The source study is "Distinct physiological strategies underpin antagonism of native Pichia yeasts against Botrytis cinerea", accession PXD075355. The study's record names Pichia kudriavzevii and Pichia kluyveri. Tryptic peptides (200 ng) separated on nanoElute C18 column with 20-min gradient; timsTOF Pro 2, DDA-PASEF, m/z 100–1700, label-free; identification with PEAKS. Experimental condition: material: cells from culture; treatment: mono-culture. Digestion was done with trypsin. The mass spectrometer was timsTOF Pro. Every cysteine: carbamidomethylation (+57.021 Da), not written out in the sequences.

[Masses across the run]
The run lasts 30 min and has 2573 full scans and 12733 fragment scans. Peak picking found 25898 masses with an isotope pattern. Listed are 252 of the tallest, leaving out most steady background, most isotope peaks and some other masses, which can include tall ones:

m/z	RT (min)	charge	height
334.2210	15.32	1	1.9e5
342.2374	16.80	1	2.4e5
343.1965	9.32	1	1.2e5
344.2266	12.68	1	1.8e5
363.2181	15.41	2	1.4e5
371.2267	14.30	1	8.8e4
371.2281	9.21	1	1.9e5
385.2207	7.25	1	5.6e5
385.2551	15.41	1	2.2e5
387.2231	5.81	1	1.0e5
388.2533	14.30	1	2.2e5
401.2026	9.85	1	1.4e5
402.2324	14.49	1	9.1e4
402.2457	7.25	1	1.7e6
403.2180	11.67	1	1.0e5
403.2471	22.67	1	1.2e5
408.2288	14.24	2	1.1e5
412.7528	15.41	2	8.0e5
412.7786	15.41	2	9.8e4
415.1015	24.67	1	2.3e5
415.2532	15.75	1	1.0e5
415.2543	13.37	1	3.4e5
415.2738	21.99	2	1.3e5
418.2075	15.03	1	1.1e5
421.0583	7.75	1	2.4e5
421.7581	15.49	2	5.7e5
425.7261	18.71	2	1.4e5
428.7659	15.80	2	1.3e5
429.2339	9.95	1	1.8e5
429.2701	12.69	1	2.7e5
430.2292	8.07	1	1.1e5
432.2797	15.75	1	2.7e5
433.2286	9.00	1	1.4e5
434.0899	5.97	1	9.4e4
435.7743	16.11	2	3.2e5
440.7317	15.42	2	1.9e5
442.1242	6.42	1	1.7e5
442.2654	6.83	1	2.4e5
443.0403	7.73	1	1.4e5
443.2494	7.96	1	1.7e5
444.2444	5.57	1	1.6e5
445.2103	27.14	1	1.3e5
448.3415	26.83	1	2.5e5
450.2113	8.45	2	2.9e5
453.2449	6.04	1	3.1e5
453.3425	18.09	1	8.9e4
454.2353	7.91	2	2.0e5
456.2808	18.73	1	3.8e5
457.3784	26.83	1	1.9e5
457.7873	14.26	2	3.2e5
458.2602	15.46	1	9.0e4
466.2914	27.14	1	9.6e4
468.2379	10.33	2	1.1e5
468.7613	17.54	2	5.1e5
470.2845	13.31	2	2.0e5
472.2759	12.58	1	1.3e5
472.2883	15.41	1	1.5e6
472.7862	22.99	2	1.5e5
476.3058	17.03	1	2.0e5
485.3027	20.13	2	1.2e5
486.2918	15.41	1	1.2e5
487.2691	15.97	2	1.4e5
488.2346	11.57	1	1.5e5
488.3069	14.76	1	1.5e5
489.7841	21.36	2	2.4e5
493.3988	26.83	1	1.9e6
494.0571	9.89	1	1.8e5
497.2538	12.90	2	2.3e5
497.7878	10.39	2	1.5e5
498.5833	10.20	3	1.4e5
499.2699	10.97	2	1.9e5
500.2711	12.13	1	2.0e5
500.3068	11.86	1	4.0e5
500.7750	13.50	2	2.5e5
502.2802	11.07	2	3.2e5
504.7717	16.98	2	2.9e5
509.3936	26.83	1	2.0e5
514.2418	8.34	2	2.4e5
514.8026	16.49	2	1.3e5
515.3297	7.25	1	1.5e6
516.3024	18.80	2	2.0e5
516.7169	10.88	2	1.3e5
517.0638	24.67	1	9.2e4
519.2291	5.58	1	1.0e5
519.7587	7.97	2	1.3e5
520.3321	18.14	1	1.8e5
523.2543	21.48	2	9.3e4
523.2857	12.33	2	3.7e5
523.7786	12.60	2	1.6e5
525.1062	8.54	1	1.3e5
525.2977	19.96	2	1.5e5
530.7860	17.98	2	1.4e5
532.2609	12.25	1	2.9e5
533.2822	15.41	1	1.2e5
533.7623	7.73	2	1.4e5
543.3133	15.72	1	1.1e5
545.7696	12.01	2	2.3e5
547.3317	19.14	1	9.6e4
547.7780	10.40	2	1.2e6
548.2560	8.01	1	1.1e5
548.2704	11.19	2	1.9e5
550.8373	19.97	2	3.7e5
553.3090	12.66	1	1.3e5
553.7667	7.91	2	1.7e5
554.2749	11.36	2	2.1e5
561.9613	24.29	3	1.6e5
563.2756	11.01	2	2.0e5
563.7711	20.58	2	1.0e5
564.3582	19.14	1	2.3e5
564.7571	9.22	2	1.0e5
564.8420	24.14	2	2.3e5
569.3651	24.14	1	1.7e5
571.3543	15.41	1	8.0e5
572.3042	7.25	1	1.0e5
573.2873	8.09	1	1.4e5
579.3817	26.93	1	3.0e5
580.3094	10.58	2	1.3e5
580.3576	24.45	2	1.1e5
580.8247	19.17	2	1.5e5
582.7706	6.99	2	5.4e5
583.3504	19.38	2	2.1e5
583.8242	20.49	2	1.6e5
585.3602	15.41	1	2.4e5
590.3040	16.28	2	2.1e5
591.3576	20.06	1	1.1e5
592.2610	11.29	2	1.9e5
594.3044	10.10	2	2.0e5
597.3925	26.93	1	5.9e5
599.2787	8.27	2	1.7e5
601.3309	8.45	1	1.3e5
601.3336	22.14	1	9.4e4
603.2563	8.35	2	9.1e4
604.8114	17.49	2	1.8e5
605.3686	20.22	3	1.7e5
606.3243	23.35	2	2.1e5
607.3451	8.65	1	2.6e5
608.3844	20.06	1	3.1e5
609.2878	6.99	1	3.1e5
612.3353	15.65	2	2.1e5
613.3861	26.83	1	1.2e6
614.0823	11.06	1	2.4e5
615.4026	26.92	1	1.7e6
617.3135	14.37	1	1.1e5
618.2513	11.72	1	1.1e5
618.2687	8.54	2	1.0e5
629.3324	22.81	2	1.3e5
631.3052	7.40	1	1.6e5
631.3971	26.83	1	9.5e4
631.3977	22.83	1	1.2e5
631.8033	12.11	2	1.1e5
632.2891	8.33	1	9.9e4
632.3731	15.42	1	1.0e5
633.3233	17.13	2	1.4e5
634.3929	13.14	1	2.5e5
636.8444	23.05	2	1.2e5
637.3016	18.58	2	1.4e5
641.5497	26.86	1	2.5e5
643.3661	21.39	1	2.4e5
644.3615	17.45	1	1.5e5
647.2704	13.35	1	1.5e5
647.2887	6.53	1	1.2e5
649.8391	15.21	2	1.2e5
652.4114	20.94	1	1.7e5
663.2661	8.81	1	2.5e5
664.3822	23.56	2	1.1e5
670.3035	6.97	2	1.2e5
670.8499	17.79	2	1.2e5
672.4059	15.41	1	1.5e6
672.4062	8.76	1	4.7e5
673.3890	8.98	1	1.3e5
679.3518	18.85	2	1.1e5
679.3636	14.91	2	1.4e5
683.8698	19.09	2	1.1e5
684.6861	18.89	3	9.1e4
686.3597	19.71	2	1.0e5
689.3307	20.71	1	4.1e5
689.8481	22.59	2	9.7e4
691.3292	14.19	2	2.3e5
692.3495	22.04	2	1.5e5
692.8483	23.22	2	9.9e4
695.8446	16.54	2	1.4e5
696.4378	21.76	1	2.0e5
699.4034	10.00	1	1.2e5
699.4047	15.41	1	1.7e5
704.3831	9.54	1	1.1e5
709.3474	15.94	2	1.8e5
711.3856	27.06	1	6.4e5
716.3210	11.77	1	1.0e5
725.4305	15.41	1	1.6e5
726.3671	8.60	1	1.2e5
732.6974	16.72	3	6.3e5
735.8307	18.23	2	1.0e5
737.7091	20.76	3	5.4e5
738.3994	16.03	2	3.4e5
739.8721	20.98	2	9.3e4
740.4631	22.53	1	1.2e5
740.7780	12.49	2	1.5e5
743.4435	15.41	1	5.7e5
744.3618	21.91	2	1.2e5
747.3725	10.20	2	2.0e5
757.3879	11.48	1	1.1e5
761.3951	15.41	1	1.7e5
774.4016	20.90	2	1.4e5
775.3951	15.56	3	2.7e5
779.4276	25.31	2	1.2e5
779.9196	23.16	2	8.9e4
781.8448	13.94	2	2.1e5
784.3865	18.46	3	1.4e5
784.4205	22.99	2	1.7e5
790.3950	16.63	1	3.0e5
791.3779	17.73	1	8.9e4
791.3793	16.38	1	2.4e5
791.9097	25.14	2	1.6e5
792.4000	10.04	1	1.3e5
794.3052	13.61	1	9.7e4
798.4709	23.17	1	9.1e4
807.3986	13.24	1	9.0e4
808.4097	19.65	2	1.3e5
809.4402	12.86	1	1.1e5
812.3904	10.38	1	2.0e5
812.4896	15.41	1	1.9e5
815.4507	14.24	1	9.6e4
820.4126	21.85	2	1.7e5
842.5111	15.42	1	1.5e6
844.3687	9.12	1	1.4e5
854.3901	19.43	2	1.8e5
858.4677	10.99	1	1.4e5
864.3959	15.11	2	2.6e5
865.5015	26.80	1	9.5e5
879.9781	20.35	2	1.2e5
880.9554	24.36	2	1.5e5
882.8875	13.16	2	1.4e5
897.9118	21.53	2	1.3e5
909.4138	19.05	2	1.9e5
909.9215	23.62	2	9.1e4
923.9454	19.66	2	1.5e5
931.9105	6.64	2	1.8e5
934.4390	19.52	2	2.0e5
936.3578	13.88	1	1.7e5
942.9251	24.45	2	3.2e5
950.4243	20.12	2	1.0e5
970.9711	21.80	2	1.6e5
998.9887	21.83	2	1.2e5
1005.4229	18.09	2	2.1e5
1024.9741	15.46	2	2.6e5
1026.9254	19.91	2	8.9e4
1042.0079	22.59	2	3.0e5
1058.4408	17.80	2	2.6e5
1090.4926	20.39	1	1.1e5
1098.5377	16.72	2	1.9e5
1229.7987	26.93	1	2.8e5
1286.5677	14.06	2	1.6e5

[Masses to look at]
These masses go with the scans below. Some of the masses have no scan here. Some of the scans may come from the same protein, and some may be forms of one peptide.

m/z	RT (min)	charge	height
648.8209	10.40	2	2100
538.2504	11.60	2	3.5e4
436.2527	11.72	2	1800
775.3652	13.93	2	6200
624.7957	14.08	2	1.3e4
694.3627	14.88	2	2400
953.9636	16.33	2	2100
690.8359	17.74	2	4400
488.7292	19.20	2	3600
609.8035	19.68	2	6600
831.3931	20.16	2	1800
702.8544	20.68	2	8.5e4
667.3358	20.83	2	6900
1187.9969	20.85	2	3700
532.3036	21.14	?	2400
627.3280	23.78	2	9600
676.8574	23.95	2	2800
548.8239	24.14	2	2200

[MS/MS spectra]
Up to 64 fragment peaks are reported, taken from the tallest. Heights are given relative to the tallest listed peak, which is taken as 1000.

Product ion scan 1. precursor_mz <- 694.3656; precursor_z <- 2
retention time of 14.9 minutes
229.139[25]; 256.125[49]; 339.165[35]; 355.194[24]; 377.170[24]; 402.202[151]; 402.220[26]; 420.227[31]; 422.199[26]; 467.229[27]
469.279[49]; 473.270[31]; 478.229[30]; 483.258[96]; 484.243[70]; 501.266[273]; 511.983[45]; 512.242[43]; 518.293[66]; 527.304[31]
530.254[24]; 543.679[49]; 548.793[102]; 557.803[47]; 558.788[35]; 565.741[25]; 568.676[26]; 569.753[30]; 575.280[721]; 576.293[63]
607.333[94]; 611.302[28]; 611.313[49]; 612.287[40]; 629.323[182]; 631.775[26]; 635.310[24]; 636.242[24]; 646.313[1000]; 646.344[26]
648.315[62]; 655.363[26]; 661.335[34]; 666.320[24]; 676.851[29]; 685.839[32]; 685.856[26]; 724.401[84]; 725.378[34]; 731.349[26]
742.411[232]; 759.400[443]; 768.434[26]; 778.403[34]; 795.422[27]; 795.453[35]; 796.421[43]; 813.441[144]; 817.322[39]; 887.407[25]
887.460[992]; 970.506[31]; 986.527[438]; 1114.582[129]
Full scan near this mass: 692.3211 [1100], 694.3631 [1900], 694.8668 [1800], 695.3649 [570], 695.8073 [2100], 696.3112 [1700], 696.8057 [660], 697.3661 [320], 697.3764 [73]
Matched peaks: {"b3-H2O": 256.13, "y3": 377.17, "b4": 402.20, "int(QVQI)": 469.28, "a5": 473.27, "y4": 478.23, "b5-H2O": 483.26, "b5-NH3": 484.24, "b5": 501.27, "y10-H2O^2": 548.79, "y10^2": 557.80, "y5": 575.28, "y11^2": 607.33, "b6-H2O": 611.31, "b6-NH3": 612.29, "b6": 629.32, "y6": 646.31, "p-NH3^2": 685.86, "b7-H2O": 724.40, "b7-NH3": 725.38, "b7": 742.41, "y7": 759.40, "b8-H2O": 795.42, "b8-NH3": 796.42, "b8": 813.44, "y8": 887.46, "y9": 986.53, "y10": 1114.58}
Proposed peptides:
* SSVQVQIAPTSDR, confident
Source protein: Aconitate hydratase, mitochondrial (DAPK24_044520, A0AAV5RB58)

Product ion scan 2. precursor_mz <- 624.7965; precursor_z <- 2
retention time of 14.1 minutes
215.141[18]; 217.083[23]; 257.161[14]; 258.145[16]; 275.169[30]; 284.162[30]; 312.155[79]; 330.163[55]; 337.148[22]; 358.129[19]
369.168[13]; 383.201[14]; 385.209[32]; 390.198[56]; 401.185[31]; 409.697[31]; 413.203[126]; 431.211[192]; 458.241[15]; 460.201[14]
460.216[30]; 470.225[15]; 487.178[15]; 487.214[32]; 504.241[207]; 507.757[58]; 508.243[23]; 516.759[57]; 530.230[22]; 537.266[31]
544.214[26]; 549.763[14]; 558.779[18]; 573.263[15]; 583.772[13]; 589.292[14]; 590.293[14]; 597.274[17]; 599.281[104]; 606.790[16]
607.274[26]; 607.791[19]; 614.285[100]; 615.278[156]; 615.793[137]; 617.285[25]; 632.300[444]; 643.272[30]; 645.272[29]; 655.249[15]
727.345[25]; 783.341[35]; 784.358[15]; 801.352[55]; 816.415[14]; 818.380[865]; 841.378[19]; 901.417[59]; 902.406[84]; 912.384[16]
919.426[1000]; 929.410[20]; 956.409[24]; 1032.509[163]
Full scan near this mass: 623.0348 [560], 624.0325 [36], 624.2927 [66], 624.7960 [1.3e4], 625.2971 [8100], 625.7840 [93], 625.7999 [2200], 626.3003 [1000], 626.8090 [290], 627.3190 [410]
Matched peaks: {"b2": 217.08, "y2-H2O": 257.16, "y2-NH3": 258.15, "y2": 275.17, "b3-H2O": 312.16, "b3": 330.16, "y3": 390.20, "y6-NH3^2": 401.19, "y6^2": 409.70, "b4-H2O": 413.20, "b4": 431.21, "y7^2": 460.22, "y4-NH3": 487.21, "y4": 504.24, "y8-H2O^2": 507.76, "y8-NH3^2": 508.24, "y8^2": 516.76, "int(WQND)": 544.21, "b5-H2O": 599.28, "y5-H2O": 614.29, "y5-NH3": 615.28, "p-H2O^2": 615.79, "b5": 617.29, "y5": 632.30, "b6-H2O": 727.35, "y6-NH3": 801.35, "y6": 818.38, "b7-H2O": 841.38, "y7-H2O": 901.42, "y7-NH3": 902.41, "y7": 919.43, "b8-H2O": 956.41, "y8": 1032.51}
Proposed peptides:
* DTLTWQNDQK, confident
Source protein: Glucan 1,3-beta-glucosidase (DAPK24_048580, A0AAV5RA68)

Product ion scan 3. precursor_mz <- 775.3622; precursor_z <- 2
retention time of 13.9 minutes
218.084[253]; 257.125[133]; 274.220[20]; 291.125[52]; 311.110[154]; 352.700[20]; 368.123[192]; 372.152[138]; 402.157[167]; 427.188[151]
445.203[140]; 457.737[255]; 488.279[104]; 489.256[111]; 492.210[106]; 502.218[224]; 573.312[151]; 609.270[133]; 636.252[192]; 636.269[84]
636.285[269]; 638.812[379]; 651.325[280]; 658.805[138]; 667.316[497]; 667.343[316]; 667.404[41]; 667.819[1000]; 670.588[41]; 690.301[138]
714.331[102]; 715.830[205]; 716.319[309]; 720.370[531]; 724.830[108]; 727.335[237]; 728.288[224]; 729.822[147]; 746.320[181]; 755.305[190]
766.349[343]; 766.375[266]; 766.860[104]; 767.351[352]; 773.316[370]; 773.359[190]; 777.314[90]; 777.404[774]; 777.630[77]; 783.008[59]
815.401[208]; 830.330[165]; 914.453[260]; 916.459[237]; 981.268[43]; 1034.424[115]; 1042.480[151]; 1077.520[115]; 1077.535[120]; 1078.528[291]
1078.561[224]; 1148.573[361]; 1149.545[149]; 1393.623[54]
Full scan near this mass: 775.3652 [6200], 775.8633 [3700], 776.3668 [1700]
Matched peaks: {"int(GQA)": 257.13, "int(DGQA)": 372.15, "b4": 402.16, "y9^2": 457.74, "y6": 573.31, "b6": 636.27, "y12^2": 638.81, "y13-NH3^2": 658.81, "y13^2": 667.32, "y14-H2O^2": 715.83, "y14-NH3^2": 716.32, "y7": 720.37, "y14^2": 724.83, "b7-H2O": 755.31, "p-H2O^2": 766.35, "p-NH3^2": 766.86, "b7": 773.32, "y8": 777.40, "b8": 830.33, "y9": 914.45, "b10": 1034.42, "y10": 1077.52, "y11": 1148.57}
Proposed peptides:
* TDGQAYHGFGGGLNR, confident
Source protein: glucan endo-1,3-beta-D-glucosidase (DAPK24_025400, A0AAV5R3V4)

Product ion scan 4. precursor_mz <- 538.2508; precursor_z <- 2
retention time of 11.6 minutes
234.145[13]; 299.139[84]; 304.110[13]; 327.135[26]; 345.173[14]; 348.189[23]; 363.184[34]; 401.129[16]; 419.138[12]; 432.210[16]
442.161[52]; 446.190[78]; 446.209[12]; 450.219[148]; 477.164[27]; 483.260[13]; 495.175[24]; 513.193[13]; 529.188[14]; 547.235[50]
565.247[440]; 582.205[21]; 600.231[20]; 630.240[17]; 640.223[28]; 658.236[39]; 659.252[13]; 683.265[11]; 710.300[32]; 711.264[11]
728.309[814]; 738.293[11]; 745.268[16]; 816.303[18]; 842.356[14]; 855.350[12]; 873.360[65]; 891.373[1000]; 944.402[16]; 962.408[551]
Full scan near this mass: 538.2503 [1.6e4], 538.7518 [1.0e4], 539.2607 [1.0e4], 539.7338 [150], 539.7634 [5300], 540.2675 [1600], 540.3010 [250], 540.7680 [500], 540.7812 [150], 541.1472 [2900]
Matched peaks: {"y2": 234.15, "int(YY-CO)": 299.14, "int(YY)": 327.14, "y3-H2O": 345.17, "b3": 348.19, "y3": 363.18, "int(DSES)": 419.14, "y4-H2O": 432.21, "int(YYD)": 442.16, "y7^2": 446.19, "y4": 450.22, "int(YDSE)": 495.18, "y5-H2O": 547.24, "y5": 565.25, "y6-H2O": 710.30, "y6": 728.31, "b7": 842.36, "y7-H2O": 873.36, "y7": 891.37, "y8-H2O": 944.40, "y8": 962.41}
Proposed peptides:
* LAYYDSESK, confident
Source protein: glucan endo-1,3-beta-D-glucosidase (DAPK24_025400, A0AAV5R3V4)

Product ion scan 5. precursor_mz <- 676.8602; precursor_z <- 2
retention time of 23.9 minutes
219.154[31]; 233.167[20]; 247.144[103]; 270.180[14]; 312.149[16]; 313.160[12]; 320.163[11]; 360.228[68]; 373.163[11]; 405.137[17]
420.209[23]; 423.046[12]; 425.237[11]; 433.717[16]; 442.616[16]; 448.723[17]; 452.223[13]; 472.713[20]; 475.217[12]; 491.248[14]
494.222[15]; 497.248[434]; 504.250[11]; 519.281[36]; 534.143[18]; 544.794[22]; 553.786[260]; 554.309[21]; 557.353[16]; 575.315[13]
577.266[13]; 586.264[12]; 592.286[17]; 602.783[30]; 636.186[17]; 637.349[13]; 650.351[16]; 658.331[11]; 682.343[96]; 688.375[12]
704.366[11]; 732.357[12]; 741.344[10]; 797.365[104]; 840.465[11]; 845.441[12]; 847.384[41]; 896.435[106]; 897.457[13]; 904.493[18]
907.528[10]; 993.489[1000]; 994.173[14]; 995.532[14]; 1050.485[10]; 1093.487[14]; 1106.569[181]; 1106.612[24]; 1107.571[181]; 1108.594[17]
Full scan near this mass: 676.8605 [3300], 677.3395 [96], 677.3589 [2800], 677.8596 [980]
Matched peaks: {"b2": 247.14, "b3": 360.23, "y4": 420.21, "int(LPVD)": 425.24, "y8^2": 448.72, "int(PVDY)": 475.22, "y9^2": 497.25, "y5": 519.28, "y10^2": 553.79, "y6": 682.34, "y7": 797.37, "y8": 896.44, "y9": 993.49, "y10": 1106.57, "y10 isotope": 1107.57}
Proposed peptides:
* VFLPVDYVTGDK, confident
Source protein: Phosphoglycerate kinase (DAPK24_000750, A0AAV5QWU6)

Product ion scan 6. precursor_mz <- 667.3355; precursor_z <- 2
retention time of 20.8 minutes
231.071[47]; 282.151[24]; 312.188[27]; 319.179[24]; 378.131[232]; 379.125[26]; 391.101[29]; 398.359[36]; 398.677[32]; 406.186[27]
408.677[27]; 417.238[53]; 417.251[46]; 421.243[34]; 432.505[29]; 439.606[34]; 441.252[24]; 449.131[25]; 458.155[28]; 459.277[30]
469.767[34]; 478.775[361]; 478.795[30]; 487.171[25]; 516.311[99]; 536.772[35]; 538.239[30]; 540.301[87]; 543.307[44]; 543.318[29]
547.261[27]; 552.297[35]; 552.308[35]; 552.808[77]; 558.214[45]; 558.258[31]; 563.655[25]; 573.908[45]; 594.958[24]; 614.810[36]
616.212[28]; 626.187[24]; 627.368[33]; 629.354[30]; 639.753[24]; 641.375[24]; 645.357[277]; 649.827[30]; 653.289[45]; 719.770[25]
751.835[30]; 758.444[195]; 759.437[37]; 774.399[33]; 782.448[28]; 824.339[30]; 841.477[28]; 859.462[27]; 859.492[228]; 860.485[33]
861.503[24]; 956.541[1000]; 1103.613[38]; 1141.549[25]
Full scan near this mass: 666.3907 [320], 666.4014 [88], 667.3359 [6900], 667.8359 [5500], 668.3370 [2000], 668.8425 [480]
Matched peaks: {"b3": 378.13, "y4": 417.25, "y8-H2O^2": 421.24, "y9-H2O^2": 469.77, "y9^2": 478.78, "y5": 516.31, "int(PTIEV)": 540.30, "y10-H2O^2": 543.31, "y10^2": 552.31, "b5-H2O": 558.21, "y6": 645.36, "y7": 758.44, "y8-H2O": 841.48, "y8": 859.49, "y9": 956.54, "y10": 1103.61}
Proposed peptides:
* DDFPTIEVVGNK, confident
Source protein: a variant or close relative of 1,3-beta-glucanosyltransferase (JL09_g2313, A0A099P2X9)

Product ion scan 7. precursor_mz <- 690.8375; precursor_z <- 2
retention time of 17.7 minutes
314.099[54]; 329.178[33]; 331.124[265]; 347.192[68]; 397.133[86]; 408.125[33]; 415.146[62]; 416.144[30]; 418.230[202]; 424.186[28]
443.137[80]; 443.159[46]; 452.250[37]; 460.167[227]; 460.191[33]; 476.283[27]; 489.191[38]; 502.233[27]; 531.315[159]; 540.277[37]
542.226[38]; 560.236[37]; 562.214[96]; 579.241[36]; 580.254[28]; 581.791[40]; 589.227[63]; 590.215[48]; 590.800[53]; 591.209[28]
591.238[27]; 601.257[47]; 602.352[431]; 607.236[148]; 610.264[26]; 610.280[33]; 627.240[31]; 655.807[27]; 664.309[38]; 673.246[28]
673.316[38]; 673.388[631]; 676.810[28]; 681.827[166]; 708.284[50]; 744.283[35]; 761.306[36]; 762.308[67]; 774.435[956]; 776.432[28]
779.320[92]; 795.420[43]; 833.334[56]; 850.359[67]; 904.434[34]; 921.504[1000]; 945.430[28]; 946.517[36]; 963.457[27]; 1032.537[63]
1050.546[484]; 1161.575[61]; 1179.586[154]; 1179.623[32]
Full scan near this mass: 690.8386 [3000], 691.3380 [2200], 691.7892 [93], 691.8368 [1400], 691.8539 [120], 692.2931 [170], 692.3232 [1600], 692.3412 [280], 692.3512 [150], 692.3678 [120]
Matched peaks: {"b3-NH3": 314.10, "y3-H2O": 329.18, "b3": 331.12, "y3": 347.19, "y4": 418.23, "b4-NH3": 443.14, "y9-H2O^2": 452.25, "b4": 460.17, "y5": 531.32, "a5": 579.24, "y11-NH3^2": 581.79, "b5-H2O": 589.23, "b5-NH3": 590.22, "y6": 602.35, "b5": 607.24, "y7": 673.39, "p-H2O^2": 681.83, "b6": 708.28, "b7-H2O": 761.31, "y8": 774.44, "b7": 779.32, "b8-NH3": 833.33, "b8": 850.36, "y9": 921.50, "b9-H2O": 945.43, "y10-H2O": 1032.54, "y10": 1050.55, "y11-H2O": 1161.58, "y11": 1179.59}
Proposed peptides:
* SNEEFTAAIAEAK, confident
Source protein: Phosphoglycerate kinase (DAPK24_000750, A0AAV5QWU6)

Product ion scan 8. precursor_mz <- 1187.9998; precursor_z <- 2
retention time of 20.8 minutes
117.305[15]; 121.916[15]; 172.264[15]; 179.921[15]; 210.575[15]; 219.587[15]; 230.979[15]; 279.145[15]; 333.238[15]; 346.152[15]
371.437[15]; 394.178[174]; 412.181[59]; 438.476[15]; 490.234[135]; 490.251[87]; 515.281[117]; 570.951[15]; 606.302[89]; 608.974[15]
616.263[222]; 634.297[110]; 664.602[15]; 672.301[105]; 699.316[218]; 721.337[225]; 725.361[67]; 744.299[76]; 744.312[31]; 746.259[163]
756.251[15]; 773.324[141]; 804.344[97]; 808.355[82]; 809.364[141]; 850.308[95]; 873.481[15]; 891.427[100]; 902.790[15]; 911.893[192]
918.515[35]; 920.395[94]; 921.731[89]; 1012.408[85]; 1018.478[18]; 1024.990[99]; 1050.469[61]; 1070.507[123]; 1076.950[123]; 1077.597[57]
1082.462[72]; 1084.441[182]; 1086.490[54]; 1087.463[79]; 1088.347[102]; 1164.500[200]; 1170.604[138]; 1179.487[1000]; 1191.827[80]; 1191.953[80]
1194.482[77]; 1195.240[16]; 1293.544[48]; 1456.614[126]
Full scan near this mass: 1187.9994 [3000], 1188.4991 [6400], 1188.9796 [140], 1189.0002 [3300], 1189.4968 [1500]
Matched peaks: {"y3": 490.23, "y5": 634.30, "b6-H2O": 699.32, "y6": 721.34, "b7": 804.34, "y7": 808.36, "y17^2": 1012.41, "y9": 1050.47, "y18-H2O^2": 1076.95, "b9": 1082.46, "y10": 1164.50, "p-NH3^2": 1179.49, "y11": 1293.54, "y12": 1456.61}
Proposed peptides:
* FGFYTTSDYENNQSSGSWER, confident
Source protein: glucan endo-1,3-beta-D-glucosidase (DAPK24_025400, A0AAV5R3V4)

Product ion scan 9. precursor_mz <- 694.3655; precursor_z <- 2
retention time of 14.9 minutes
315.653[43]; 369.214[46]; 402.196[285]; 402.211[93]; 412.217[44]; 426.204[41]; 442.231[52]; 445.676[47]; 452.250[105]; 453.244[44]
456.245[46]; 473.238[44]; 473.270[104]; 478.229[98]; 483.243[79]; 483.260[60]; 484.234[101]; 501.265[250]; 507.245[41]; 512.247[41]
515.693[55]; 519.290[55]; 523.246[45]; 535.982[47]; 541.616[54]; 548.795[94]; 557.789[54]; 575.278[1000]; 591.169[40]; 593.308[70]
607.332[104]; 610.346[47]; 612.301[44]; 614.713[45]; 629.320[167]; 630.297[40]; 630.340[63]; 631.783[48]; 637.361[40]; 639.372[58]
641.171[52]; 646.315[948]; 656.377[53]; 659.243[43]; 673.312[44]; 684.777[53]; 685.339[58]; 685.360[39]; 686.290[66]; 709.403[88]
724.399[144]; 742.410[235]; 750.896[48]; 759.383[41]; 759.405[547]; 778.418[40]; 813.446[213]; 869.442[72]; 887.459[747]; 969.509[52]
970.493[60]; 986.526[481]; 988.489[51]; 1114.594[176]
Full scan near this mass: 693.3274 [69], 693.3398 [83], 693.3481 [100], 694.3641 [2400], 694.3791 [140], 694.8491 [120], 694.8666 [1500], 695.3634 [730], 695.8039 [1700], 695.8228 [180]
The same precursor as scan 1 and at about the same time. Shared peaks include that scan's y4, y5, y6, y7, y8, y9, y10 and y11^2.
Matched peaks: {"b4": 402.20, "a5": 473.27, "y4": 478.23, "b5-H2O": 483.26, "b5-NH3": 484.23, "b5": 501.27, "y10-H2O^2": 548.80, "y10^2": 557.79, "y5": 575.28, "y11^2": 607.33, "b6-NH3": 612.30, "b6": 629.32, "y6": 646.32, "p-H2O^2": 685.36, "b7-H2O": 724.40, "b7": 742.41, "y7": 759.41, "b8": 813.45, "y8-H2O": 869.44, "y8": 887.46, "y9-NH3": 969.51, "y9": 986.53, "y10": 1114.59}
Proposed peptides:
* SSVQVQIAPTSDR, confident
Source protein: Aconitate hydratase, mitochondrial (DAPK24_044520, A0AAV5RB58)

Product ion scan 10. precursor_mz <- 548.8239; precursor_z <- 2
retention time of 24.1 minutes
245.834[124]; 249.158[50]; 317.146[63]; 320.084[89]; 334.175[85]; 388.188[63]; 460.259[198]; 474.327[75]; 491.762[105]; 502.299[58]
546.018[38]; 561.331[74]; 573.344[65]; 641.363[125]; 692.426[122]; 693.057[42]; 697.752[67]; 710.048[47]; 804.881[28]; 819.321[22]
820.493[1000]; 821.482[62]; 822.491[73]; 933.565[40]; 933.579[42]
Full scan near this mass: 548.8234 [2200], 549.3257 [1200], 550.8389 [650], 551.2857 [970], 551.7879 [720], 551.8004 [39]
Matched peaks: {"a2": 249.16, "b3": 334.18, "y4": 474.33, "y6": 692.43, "y8": 820.49, "y9": 933.58}
Proposed peptides:
* YLGAFAIITK, confident
Source protein: Aconitate hydratase, mitochondrial (DAPK24_044520, A0AAV5RB58)

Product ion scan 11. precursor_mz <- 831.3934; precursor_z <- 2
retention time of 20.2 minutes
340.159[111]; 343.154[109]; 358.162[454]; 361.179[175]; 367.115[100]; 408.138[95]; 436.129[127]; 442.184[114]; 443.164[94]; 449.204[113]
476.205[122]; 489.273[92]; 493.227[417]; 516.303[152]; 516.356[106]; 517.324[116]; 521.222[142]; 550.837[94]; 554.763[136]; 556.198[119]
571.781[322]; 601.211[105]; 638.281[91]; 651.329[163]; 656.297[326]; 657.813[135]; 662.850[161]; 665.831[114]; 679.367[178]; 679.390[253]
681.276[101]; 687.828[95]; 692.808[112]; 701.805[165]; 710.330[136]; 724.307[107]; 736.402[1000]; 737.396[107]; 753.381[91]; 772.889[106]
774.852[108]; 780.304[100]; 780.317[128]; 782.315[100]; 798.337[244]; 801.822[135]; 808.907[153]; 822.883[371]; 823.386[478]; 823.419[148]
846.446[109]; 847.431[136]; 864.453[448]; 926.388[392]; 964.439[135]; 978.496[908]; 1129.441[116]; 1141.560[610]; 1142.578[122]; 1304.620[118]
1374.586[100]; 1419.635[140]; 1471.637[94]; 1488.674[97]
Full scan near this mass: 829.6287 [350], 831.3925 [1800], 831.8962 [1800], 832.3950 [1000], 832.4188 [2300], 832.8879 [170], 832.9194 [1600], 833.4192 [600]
Matched peaks: {"b3": 358.16, "int(EDY)": 408.14, "int(GYDI)": 449.20, "a4": 493.23, "b4": 521.22, "y5": 679.37, "y11-NH3^2": 701.81, "y11^2": 710.33, "y6": 736.40, "y12^2": 774.85, "b6-H2O": 780.32, "b6": 798.34, "p-NH3^2": 822.88, "p-NH3^2 isotope": 823.39, "y7-H2O": 846.45, "y7-NH3": 847.43, "y7": 864.45, "b7": 926.39, "y8": 978.50, "b9-NH3": 1129.44, "y9": 1141.56, "y10": 1304.62, "b11": 1374.59, "y11": 1419.64}
Proposed peptides:
* LEDYYNQGYDIIR, confident
Source protein: Glucan 1,3-beta-glucosidase (DAPK24_048580, A0AAV5RA68)

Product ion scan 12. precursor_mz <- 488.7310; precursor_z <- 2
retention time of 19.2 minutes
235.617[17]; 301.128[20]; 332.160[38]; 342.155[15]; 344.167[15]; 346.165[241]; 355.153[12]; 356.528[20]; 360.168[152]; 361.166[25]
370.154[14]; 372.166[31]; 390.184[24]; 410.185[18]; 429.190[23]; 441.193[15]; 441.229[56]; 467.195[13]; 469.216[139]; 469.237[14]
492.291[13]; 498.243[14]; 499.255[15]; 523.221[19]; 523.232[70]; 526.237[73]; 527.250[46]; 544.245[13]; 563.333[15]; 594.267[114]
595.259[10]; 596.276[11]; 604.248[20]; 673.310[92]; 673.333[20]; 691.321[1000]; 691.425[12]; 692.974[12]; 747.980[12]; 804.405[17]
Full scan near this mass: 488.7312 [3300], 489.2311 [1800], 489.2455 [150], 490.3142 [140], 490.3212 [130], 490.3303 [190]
Matched peaks: {"int(YH)": 301.13, "int(PAY)": 332.16, "y3-H2O": 342.16, "y6^2": 346.17, "y3": 360.17, "int(AYH)": 372.17, "int(AYHG)": 429.19, "y4": 523.23, "y5": 594.27, "y6": 691.32, "y7": 804.41}
Proposed peptides:
* DGIPAYHGF, confident
Source protein: glucan endo-1,3-beta-D-glucosidase (CAS74_002076, A0A099P208)

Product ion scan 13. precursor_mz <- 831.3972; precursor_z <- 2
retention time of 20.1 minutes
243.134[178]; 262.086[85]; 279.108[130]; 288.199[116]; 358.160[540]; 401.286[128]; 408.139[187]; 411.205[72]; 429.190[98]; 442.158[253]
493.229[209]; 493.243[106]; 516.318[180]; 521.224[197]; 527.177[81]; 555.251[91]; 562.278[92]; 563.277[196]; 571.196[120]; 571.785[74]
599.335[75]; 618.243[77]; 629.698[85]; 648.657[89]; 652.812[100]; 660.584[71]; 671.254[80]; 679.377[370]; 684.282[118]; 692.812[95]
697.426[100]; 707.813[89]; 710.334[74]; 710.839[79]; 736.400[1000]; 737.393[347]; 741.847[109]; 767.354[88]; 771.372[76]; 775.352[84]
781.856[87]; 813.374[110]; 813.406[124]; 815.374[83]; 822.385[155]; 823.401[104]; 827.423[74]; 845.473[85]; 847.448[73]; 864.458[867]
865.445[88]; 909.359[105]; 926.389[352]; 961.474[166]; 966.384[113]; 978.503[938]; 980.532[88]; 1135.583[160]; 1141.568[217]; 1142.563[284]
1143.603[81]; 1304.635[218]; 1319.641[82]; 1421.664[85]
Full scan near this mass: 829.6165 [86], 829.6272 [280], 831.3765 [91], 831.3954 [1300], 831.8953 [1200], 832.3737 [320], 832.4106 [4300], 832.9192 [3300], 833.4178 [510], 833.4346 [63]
The same precursor as scan 11 and at about the same time. Recurring here: that scan's b7, y5, y6, y7, y8, y9, y10 and y11^2.
Matched peaks: {"b2": 243.13, "y2": 288.20, "b3": 358.16, "y3": 401.29, "int(EDY)": 408.14, "int(DYY)": 442.16, "a4": 493.23, "y4": 516.32, "b4": 521.22, "y9-H2O^2": 562.28, "y10^2": 652.81, "y5": 679.38, "b5": 684.28, "y11^2": 710.33, "y11^2 isotope": 710.84, "y6": 736.40, "p-H2O^2": 822.39, "y7-NH3": 847.45, "y7": 864.46, "b7-NH3": 909.36, "b7": 926.39, "y8-NH3": 961.47, "b8-NH3": 966.38, "y8": 978.50, "y9": 1141.57, "y9 isotope": 1142.56, "y10": 1304.64}
Proposed peptides:
* LEDYYNQGYDIIR, confident
Source protein: Glucan 1,3-beta-glucosidase (DAPK24_048580, A0AAV5RA68)

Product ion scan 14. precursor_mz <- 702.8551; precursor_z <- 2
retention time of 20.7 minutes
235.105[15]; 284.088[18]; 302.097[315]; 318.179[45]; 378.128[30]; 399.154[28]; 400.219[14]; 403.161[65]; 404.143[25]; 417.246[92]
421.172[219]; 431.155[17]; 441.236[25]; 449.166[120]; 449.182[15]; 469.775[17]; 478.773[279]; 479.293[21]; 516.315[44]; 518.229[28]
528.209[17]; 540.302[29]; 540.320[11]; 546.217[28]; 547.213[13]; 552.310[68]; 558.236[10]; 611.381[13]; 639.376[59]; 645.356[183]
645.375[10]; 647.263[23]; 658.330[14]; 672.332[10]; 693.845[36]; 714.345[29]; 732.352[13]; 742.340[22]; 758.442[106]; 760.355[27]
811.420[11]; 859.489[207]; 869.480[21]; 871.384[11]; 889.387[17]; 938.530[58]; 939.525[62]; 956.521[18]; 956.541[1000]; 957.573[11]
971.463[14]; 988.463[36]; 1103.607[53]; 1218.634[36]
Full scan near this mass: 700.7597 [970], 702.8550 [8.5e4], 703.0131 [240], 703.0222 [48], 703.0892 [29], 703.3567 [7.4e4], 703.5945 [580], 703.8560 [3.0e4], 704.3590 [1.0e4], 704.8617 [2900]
Compared with scan 6, this peptide measures about 71.04 Da heavier. The peaks in common include scan 6's y5, y6, y7, y8, y9, y9^2, y10 and y10^2. Moved by the same mass: scan 6's b3 to 449.17 (b4 here).
Matched peaks: {"b3-H2O": 284.09, "b3": 302.10, "y3": 318.18, "int(DDF)": 378.13, "y4-NH3": 400.22, "y4": 417.25, "a4": 421.17, "b4-H2O": 431.16, "int(PTIE)": 441.24, "b4": 449.17, "y9-H2O^2": 469.78, "y9^2": 478.77, "y5": 516.32, "b5-H2O": 528.21, "int(PTIEV)": 540.30, "b5": 546.22, "y10^2": 552.31, "y6": 645.36, "b6": 647.26, "y12-H2O^2": 658.33, "p-H2O^2": 693.85, "a7": 732.35, "b7-H2O": 742.34, "y7": 758.44, "b7": 760.36, "y8": 859.49, "b8-H2O": 871.38, "b8": 889.39, "y9-H2O": 938.53, "y9-NH3": 939.53, "y9": 956.54, "b9": 988.46, "y10": 1103.61, "y11": 1218.63}
Proposed peptides:
* ADDFPTIEVVGNK, confident
Source protein: a variant or close relative of 1,3-beta-glucanosyltransferase (JL09_g2313, A0A099P2X9)

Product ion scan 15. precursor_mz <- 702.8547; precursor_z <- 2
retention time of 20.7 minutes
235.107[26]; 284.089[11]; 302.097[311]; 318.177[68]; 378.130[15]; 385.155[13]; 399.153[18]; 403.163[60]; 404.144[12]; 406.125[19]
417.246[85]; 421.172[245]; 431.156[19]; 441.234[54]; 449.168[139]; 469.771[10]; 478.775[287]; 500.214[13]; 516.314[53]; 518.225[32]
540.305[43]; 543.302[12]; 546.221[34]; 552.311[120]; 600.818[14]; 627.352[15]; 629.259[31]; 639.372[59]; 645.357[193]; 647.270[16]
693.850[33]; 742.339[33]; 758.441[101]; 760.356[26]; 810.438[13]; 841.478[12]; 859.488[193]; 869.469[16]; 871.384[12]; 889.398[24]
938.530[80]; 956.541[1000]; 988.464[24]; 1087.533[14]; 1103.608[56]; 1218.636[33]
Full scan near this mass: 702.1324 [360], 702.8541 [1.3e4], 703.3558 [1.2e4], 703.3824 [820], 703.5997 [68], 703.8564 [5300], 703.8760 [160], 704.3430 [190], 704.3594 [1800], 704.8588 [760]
Same precursor as scan 14 and at about the same time. Shared peaks include scan 14's y6, y7, y8, y9, y9^2, y10, y10^2 and y11.
Matched peaks: {"b3-H2O": 284.09, "b3": 302.10, "y3": 318.18, "int(DDF)": 378.13, "y4": 417.25, "a4": 421.17, "b4-H2O": 431.16, "int(PTIE)": 441.23, "b4": 449.17, "y9-H2O^2": 469.77, "y9^2": 478.78, "y5": 516.31, "a5": 518.23, "int(PTIEV)": 540.31, "y10-H2O^2": 543.30, "b5": 546.22, "y10^2": 552.31, "y11-H2O^2": 600.82, "y6-H2O": 627.35, "b6-H2O": 629.26, "int(PTIEVV)": 639.37, "y6": 645.36, "b6": 647.27, "p-H2O^2": 693.85, "b7-H2O": 742.34, "y7": 758.44, "b7": 760.36, "y8-H2O": 841.48, "y8": 859.49, "b8-H2O": 871.38, "b8": 889.40, "y9-H2O": 938.53, "y9": 956.54, "b9": 988.46, "b10": 1087.53, "y10": 1103.61, "y11": 1218.64}
Proposed peptides:
* ADDFPTIEVVGNK, confident
Source protein: a variant or close relative of 1,3-beta-glucanosyltransferase (JL09_g2313, A0A099P2X9)

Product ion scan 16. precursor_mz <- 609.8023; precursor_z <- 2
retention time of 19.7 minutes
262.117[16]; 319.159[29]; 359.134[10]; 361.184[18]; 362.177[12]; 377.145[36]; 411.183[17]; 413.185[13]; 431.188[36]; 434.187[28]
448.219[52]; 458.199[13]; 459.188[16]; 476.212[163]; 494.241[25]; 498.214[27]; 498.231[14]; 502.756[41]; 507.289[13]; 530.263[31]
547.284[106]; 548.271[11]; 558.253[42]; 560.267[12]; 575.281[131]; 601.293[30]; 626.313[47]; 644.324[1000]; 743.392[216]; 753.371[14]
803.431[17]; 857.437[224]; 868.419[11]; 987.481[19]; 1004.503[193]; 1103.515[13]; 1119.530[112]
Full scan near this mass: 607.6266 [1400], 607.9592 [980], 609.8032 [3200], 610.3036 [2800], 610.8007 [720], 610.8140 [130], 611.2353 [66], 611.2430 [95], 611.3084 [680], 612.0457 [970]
Matched peaks: {"int(FN)": 262.12, "y3": 319.16, "int(FNV)": 361.18, "int(DFN)": 377.15, "y4": 434.19, "a4": 448.22, "b4-H2O": 458.20, "b4-NH3": 459.19, "b4": 476.21, "y9-NH3^2": 494.24, "y9^2": 502.76, "a5": 547.28, "b5-NH3": 558.25, "y10^2": 560.27, "b5": 575.28, "p-NH3^2": 601.29, "y6-H2O": 626.31, "y6": 644.32, "y7": 743.39, "y8": 857.44, "y9-NH3": 987.48, "y9": 1004.50, "y10": 1119.53}
Proposed peptides:
* VDFNVPLDGDK, confident
Source protein: Phosphoglycerate kinase (DAPK24_000750, A0AAV5QWU6)

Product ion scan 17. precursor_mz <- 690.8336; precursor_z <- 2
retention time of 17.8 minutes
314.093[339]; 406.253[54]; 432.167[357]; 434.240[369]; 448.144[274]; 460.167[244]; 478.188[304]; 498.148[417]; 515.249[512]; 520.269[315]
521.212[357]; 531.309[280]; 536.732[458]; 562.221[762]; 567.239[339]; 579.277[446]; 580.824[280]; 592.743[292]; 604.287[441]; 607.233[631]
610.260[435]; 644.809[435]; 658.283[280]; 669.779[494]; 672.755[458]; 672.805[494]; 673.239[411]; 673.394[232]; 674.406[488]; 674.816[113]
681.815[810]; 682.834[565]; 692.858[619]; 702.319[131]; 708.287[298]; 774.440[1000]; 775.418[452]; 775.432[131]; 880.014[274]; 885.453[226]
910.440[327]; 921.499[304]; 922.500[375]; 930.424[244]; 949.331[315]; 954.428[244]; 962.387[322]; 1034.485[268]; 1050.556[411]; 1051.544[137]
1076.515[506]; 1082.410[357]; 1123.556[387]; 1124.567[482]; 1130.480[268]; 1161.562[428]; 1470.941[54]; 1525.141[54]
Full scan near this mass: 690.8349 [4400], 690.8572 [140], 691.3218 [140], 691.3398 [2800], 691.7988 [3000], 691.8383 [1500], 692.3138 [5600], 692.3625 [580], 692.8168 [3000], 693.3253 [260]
The same precursor as scan 7 and at about the same time. Shared peaks include scan 7's b4, b5, b6, y5, y7, y8, y9 and y10.
Matched peaks: {"b3-NH3": 314.09, "b4": 460.17, "y5": 531.31, "b5": 607.23, "y7": 673.39, "b6": 708.29, "y8": 774.44, "y9": 921.50, "b10": 1034.49, "y10": 1050.56, "y11-H2O": 1161.56}
Proposed peptides:
* SNEEFTAAIAEAK, confident
Source protein: Phosphoglycerate kinase (DAPK24_000750, A0AAV5QWU6)

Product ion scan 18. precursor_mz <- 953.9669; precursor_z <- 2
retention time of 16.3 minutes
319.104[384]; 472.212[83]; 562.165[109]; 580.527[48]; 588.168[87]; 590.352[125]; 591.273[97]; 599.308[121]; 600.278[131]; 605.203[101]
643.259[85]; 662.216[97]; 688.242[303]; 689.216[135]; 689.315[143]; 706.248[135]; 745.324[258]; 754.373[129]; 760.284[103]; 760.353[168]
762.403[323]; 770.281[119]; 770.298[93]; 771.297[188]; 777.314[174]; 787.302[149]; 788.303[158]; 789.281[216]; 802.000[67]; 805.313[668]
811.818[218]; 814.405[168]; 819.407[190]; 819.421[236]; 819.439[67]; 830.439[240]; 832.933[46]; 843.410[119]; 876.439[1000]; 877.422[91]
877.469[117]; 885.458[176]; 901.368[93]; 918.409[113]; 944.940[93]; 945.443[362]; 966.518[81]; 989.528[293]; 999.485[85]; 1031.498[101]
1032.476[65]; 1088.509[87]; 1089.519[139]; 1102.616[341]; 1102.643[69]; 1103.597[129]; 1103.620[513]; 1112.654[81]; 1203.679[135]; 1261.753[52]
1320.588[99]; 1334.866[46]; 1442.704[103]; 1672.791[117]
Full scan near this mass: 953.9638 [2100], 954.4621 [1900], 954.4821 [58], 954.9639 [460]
Matched peaks: {"b3": 319.10, "b6-NH3": 588.17, "y6": 590.35, "b6": 605.20, "b7-H2O": 688.24, "b7-NH3": 689.22, "b7": 706.25, "y8": 762.40, "b8-H2O": 787.30, "b8-NH3": 788.30, "b8": 805.31, "y9": 819.42, "y18^2": 830.44, "y10": 876.44, "b9-NH3": 901.37, "b9": 918.41, "p-H2O^2": 944.94, "p-NH3^2": 945.44, "y11": 989.53, "b10": 1031.50, "b11": 1088.51, "y12": 1102.62}
Proposed peptides:
* SCAN[Deamidated]GNTVIIGGGDTATVAK, fairly confident
* SCANGN[Deamidated]TVIIGGGDTATVAK, doubtful
Positional isomers that this scan does not fully resolve.
Source protein: Phosphoglycerate kinase (DAPK24_000750, A0AAV5QWU6)

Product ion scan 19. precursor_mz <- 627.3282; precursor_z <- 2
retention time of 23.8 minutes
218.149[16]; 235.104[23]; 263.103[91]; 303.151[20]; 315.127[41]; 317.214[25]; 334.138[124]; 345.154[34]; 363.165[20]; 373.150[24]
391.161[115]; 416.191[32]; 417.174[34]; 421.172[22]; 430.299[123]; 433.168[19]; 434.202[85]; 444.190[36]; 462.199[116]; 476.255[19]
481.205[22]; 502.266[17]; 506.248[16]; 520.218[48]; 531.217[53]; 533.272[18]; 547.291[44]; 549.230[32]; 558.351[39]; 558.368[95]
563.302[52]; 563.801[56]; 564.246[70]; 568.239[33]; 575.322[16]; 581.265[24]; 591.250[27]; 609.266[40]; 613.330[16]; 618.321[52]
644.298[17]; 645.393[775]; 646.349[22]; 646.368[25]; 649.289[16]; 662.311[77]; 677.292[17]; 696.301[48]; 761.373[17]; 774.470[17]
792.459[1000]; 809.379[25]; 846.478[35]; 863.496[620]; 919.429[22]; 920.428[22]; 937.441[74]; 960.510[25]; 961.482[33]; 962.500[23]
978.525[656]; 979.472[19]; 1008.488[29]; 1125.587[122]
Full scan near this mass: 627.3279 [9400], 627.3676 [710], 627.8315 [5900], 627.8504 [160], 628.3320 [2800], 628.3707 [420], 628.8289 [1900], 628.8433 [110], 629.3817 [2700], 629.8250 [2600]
Matched peaks: {"y2": 218.15, "int(FD)": 263.10, "y3": 317.21, "int(AFD)": 334.14, "a4": 363.17, "b4-H2O": 373.15, "b4": 391.16, "int(DAFS)": 421.17, "y4": 430.30, "a5": 434.20, "b5-H2O": 444.19, "b5": 462.20, "int(FDAF)": 481.21, "y5": 558.37, "y10^2": 563.30, "y10^2 isotope": 563.80, "b6-H2O": 591.25, "b6": 609.27, "p-H2O^2": 618.32, "y6": 645.39, "b7": 696.30, "y7": 792.46, "y8-NH3": 846.48, "y8": 863.50, "b9-H2O": 919.43, "b9-H2O isotope": 920.43, "b9": 937.44, "y9-H2O": 960.51, "y9": 978.53, "y10": 1125.59}
Proposed peptides:
* GAFDAFSQIVAK, confident
Source protein: ADP/ATP translocase (AAC, A0A099P8G2)

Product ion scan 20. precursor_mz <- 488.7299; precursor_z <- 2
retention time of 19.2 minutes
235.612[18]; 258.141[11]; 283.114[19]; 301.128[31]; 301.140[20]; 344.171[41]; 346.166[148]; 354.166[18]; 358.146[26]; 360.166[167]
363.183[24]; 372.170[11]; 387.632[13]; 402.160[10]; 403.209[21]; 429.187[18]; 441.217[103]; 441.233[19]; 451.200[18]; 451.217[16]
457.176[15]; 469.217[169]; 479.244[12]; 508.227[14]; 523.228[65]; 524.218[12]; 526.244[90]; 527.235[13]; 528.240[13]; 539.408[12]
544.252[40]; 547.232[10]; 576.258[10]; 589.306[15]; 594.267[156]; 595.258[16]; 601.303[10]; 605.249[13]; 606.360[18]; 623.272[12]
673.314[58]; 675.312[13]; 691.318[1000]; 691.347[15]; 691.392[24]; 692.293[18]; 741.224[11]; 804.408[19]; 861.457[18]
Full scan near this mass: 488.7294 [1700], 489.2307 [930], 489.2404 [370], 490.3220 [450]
Same precursor as scan 12 and at about the same time. Recurring here: that scan's y3, y4, y5, y6, y6^2 and y7.
Matched peaks: {"a3": 258.14, "int(YH)": 301.13, "y6^2": 346.17, "y3": 360.17, "int(AYHG)": 429.19, "int(PAYH)": 469.22, "y4": 523.23, "int(PAYHG)": 526.24, "y5": 594.27, "y6": 691.32, "y7": 804.41}
Proposed peptides:
* DGIPAYHGF, confident
Source protein: glucan endo-1,3-beta-D-glucosidase (CAS74_002076, A0A099P208)

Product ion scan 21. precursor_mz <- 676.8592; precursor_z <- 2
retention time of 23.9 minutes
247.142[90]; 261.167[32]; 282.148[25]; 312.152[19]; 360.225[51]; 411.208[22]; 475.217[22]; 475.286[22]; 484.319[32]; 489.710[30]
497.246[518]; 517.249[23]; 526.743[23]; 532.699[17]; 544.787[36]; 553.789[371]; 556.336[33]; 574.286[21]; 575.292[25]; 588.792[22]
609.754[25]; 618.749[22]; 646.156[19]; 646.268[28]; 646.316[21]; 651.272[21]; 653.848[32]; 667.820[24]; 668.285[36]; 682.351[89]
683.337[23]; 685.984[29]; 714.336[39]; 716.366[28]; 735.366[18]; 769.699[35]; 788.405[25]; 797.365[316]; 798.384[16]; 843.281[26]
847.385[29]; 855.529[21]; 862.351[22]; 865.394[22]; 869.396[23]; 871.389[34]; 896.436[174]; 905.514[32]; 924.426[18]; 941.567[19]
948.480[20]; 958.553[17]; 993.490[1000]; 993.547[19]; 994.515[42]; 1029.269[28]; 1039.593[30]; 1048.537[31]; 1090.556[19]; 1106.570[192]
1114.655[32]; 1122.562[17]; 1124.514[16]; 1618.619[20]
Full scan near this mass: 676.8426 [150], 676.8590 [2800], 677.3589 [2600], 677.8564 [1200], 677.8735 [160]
The same precursor as scan 5 and at about the same time. The peaks in common include that scan's b3, y6, y7, y8, y9, y9^2, y10 and y10^2.
Matched peaks: {"b2": 247.14, "int(PVD)": 312.15, "b3": 360.23, "int(PVDY)": 475.22, "y9^2": 497.25, "y10-H2O^2": 544.79, "y10^2": 553.79, "int(PVDYV)": 574.29, "y6": 682.35, "y7": 797.37, "y8": 896.44, "y9": 993.49, "y10": 1106.57}
Proposed peptides:
* VFLPVDYVTGDK, fairly confident
Source protein: Phosphoglycerate kinase (DAPK24_000750, A0AAV5QWU6)

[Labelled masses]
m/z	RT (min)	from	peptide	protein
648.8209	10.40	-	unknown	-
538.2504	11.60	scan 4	LAYYDSESK	glucan endo-1,3-beta-D-glucosidase (A0AAV5R3V4)
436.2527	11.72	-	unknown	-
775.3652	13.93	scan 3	TDGQAYHGFGGGLNR	glucan endo-1,3-beta-D-glucosidase (A0AAV5R3V4)
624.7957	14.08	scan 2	DTLTWQNDQK	Glucan 1,3-beta-glucosidase (A0AAV5RA68)
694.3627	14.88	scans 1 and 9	SSVQVQIAPTSDR	Aconitate hydratase, mitochondrial (A0AAV5RB58)
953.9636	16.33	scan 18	SCAN[Deamidated]GNTVIIGGGDTATVAK (site uncertain)	Phosphoglycerate kinase (A0AAV5QWU6)
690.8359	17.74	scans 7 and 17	SNEEFTAAIAEAK	Phosphoglycerate kinase (A0AAV5QWU6)
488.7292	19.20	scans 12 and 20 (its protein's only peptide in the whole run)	DGIPAYHGF	glucan endo-1,3-beta-D-glucosidase (A0A099P208) (rests on one peptide)
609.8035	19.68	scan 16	VDFNVPLDGDK	Phosphoglycerate kinase (A0AAV5QWU6)
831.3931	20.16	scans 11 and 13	LEDYYNQGYDIIR	Glucan 1,3-beta-glucosidase (A0AAV5RA68)
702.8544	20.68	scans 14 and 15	ADDFPTIEVVGNK	a variant or close relative of 1,3-beta-glucanosyltransferase (A0A099P2X9)
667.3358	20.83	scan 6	DDFPTIEVVGNK	a variant or close relative of 1,3-beta-glucanosyltransferase (A0A099P2X9)
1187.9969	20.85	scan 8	FGFYTTSDYENNQSSGSWER	glucan endo-1,3-beta-D-glucosidase (A0AAV5R3V4)
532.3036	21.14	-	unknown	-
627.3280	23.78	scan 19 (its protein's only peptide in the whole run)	GAFDAFSQIVAK	AAC (rests on one peptide)
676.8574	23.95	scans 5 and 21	VFLPVDYVTGDK	Phosphoglycerate kinase (A0AAV5QWU6)
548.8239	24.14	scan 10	YLGAFAIITK	Aconitate hydratase, mitochondrial (A0AAV5RB58)

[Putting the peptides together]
- Scans 1, 9 and 10: 2 peptides of Aconitate hydratase, mitochondrial (DAPK24_044520, A0AAV5RB58). These scans cover residues 549-561 and 677-686 of its 778 residues.
- Scans 2, 11 and 13: 2 peptides of Glucan 1,3-beta-glucosidase (DAPK24_048580, A0AAV5RA68). These scans cover residues 170-179 and 223-235 of its 429 residues.
- Scans 3, 4 and 8: 3 peptides of glucan endo-1,3-beta-D-glucosidase (DAPK24_025400, A0AAV5R3V4). These scans cover residues 90-118 and 187-201 of its 411 residues.
- Scans 5, 7, 16, 17, 18 and 21: 4 peptides of Phosphoglycerate kinase (DAPK24_000750, A0AAV5QWU6). These scans cover residues 23-33, 279-290, 319-331 and 361-380 of its 417 residues.
- Scans 6, 14 and 15: 2 peptides of 1,3-beta-glucanosyltransferase (JL09_g2313, A0A099P2X9) or of its close relatives.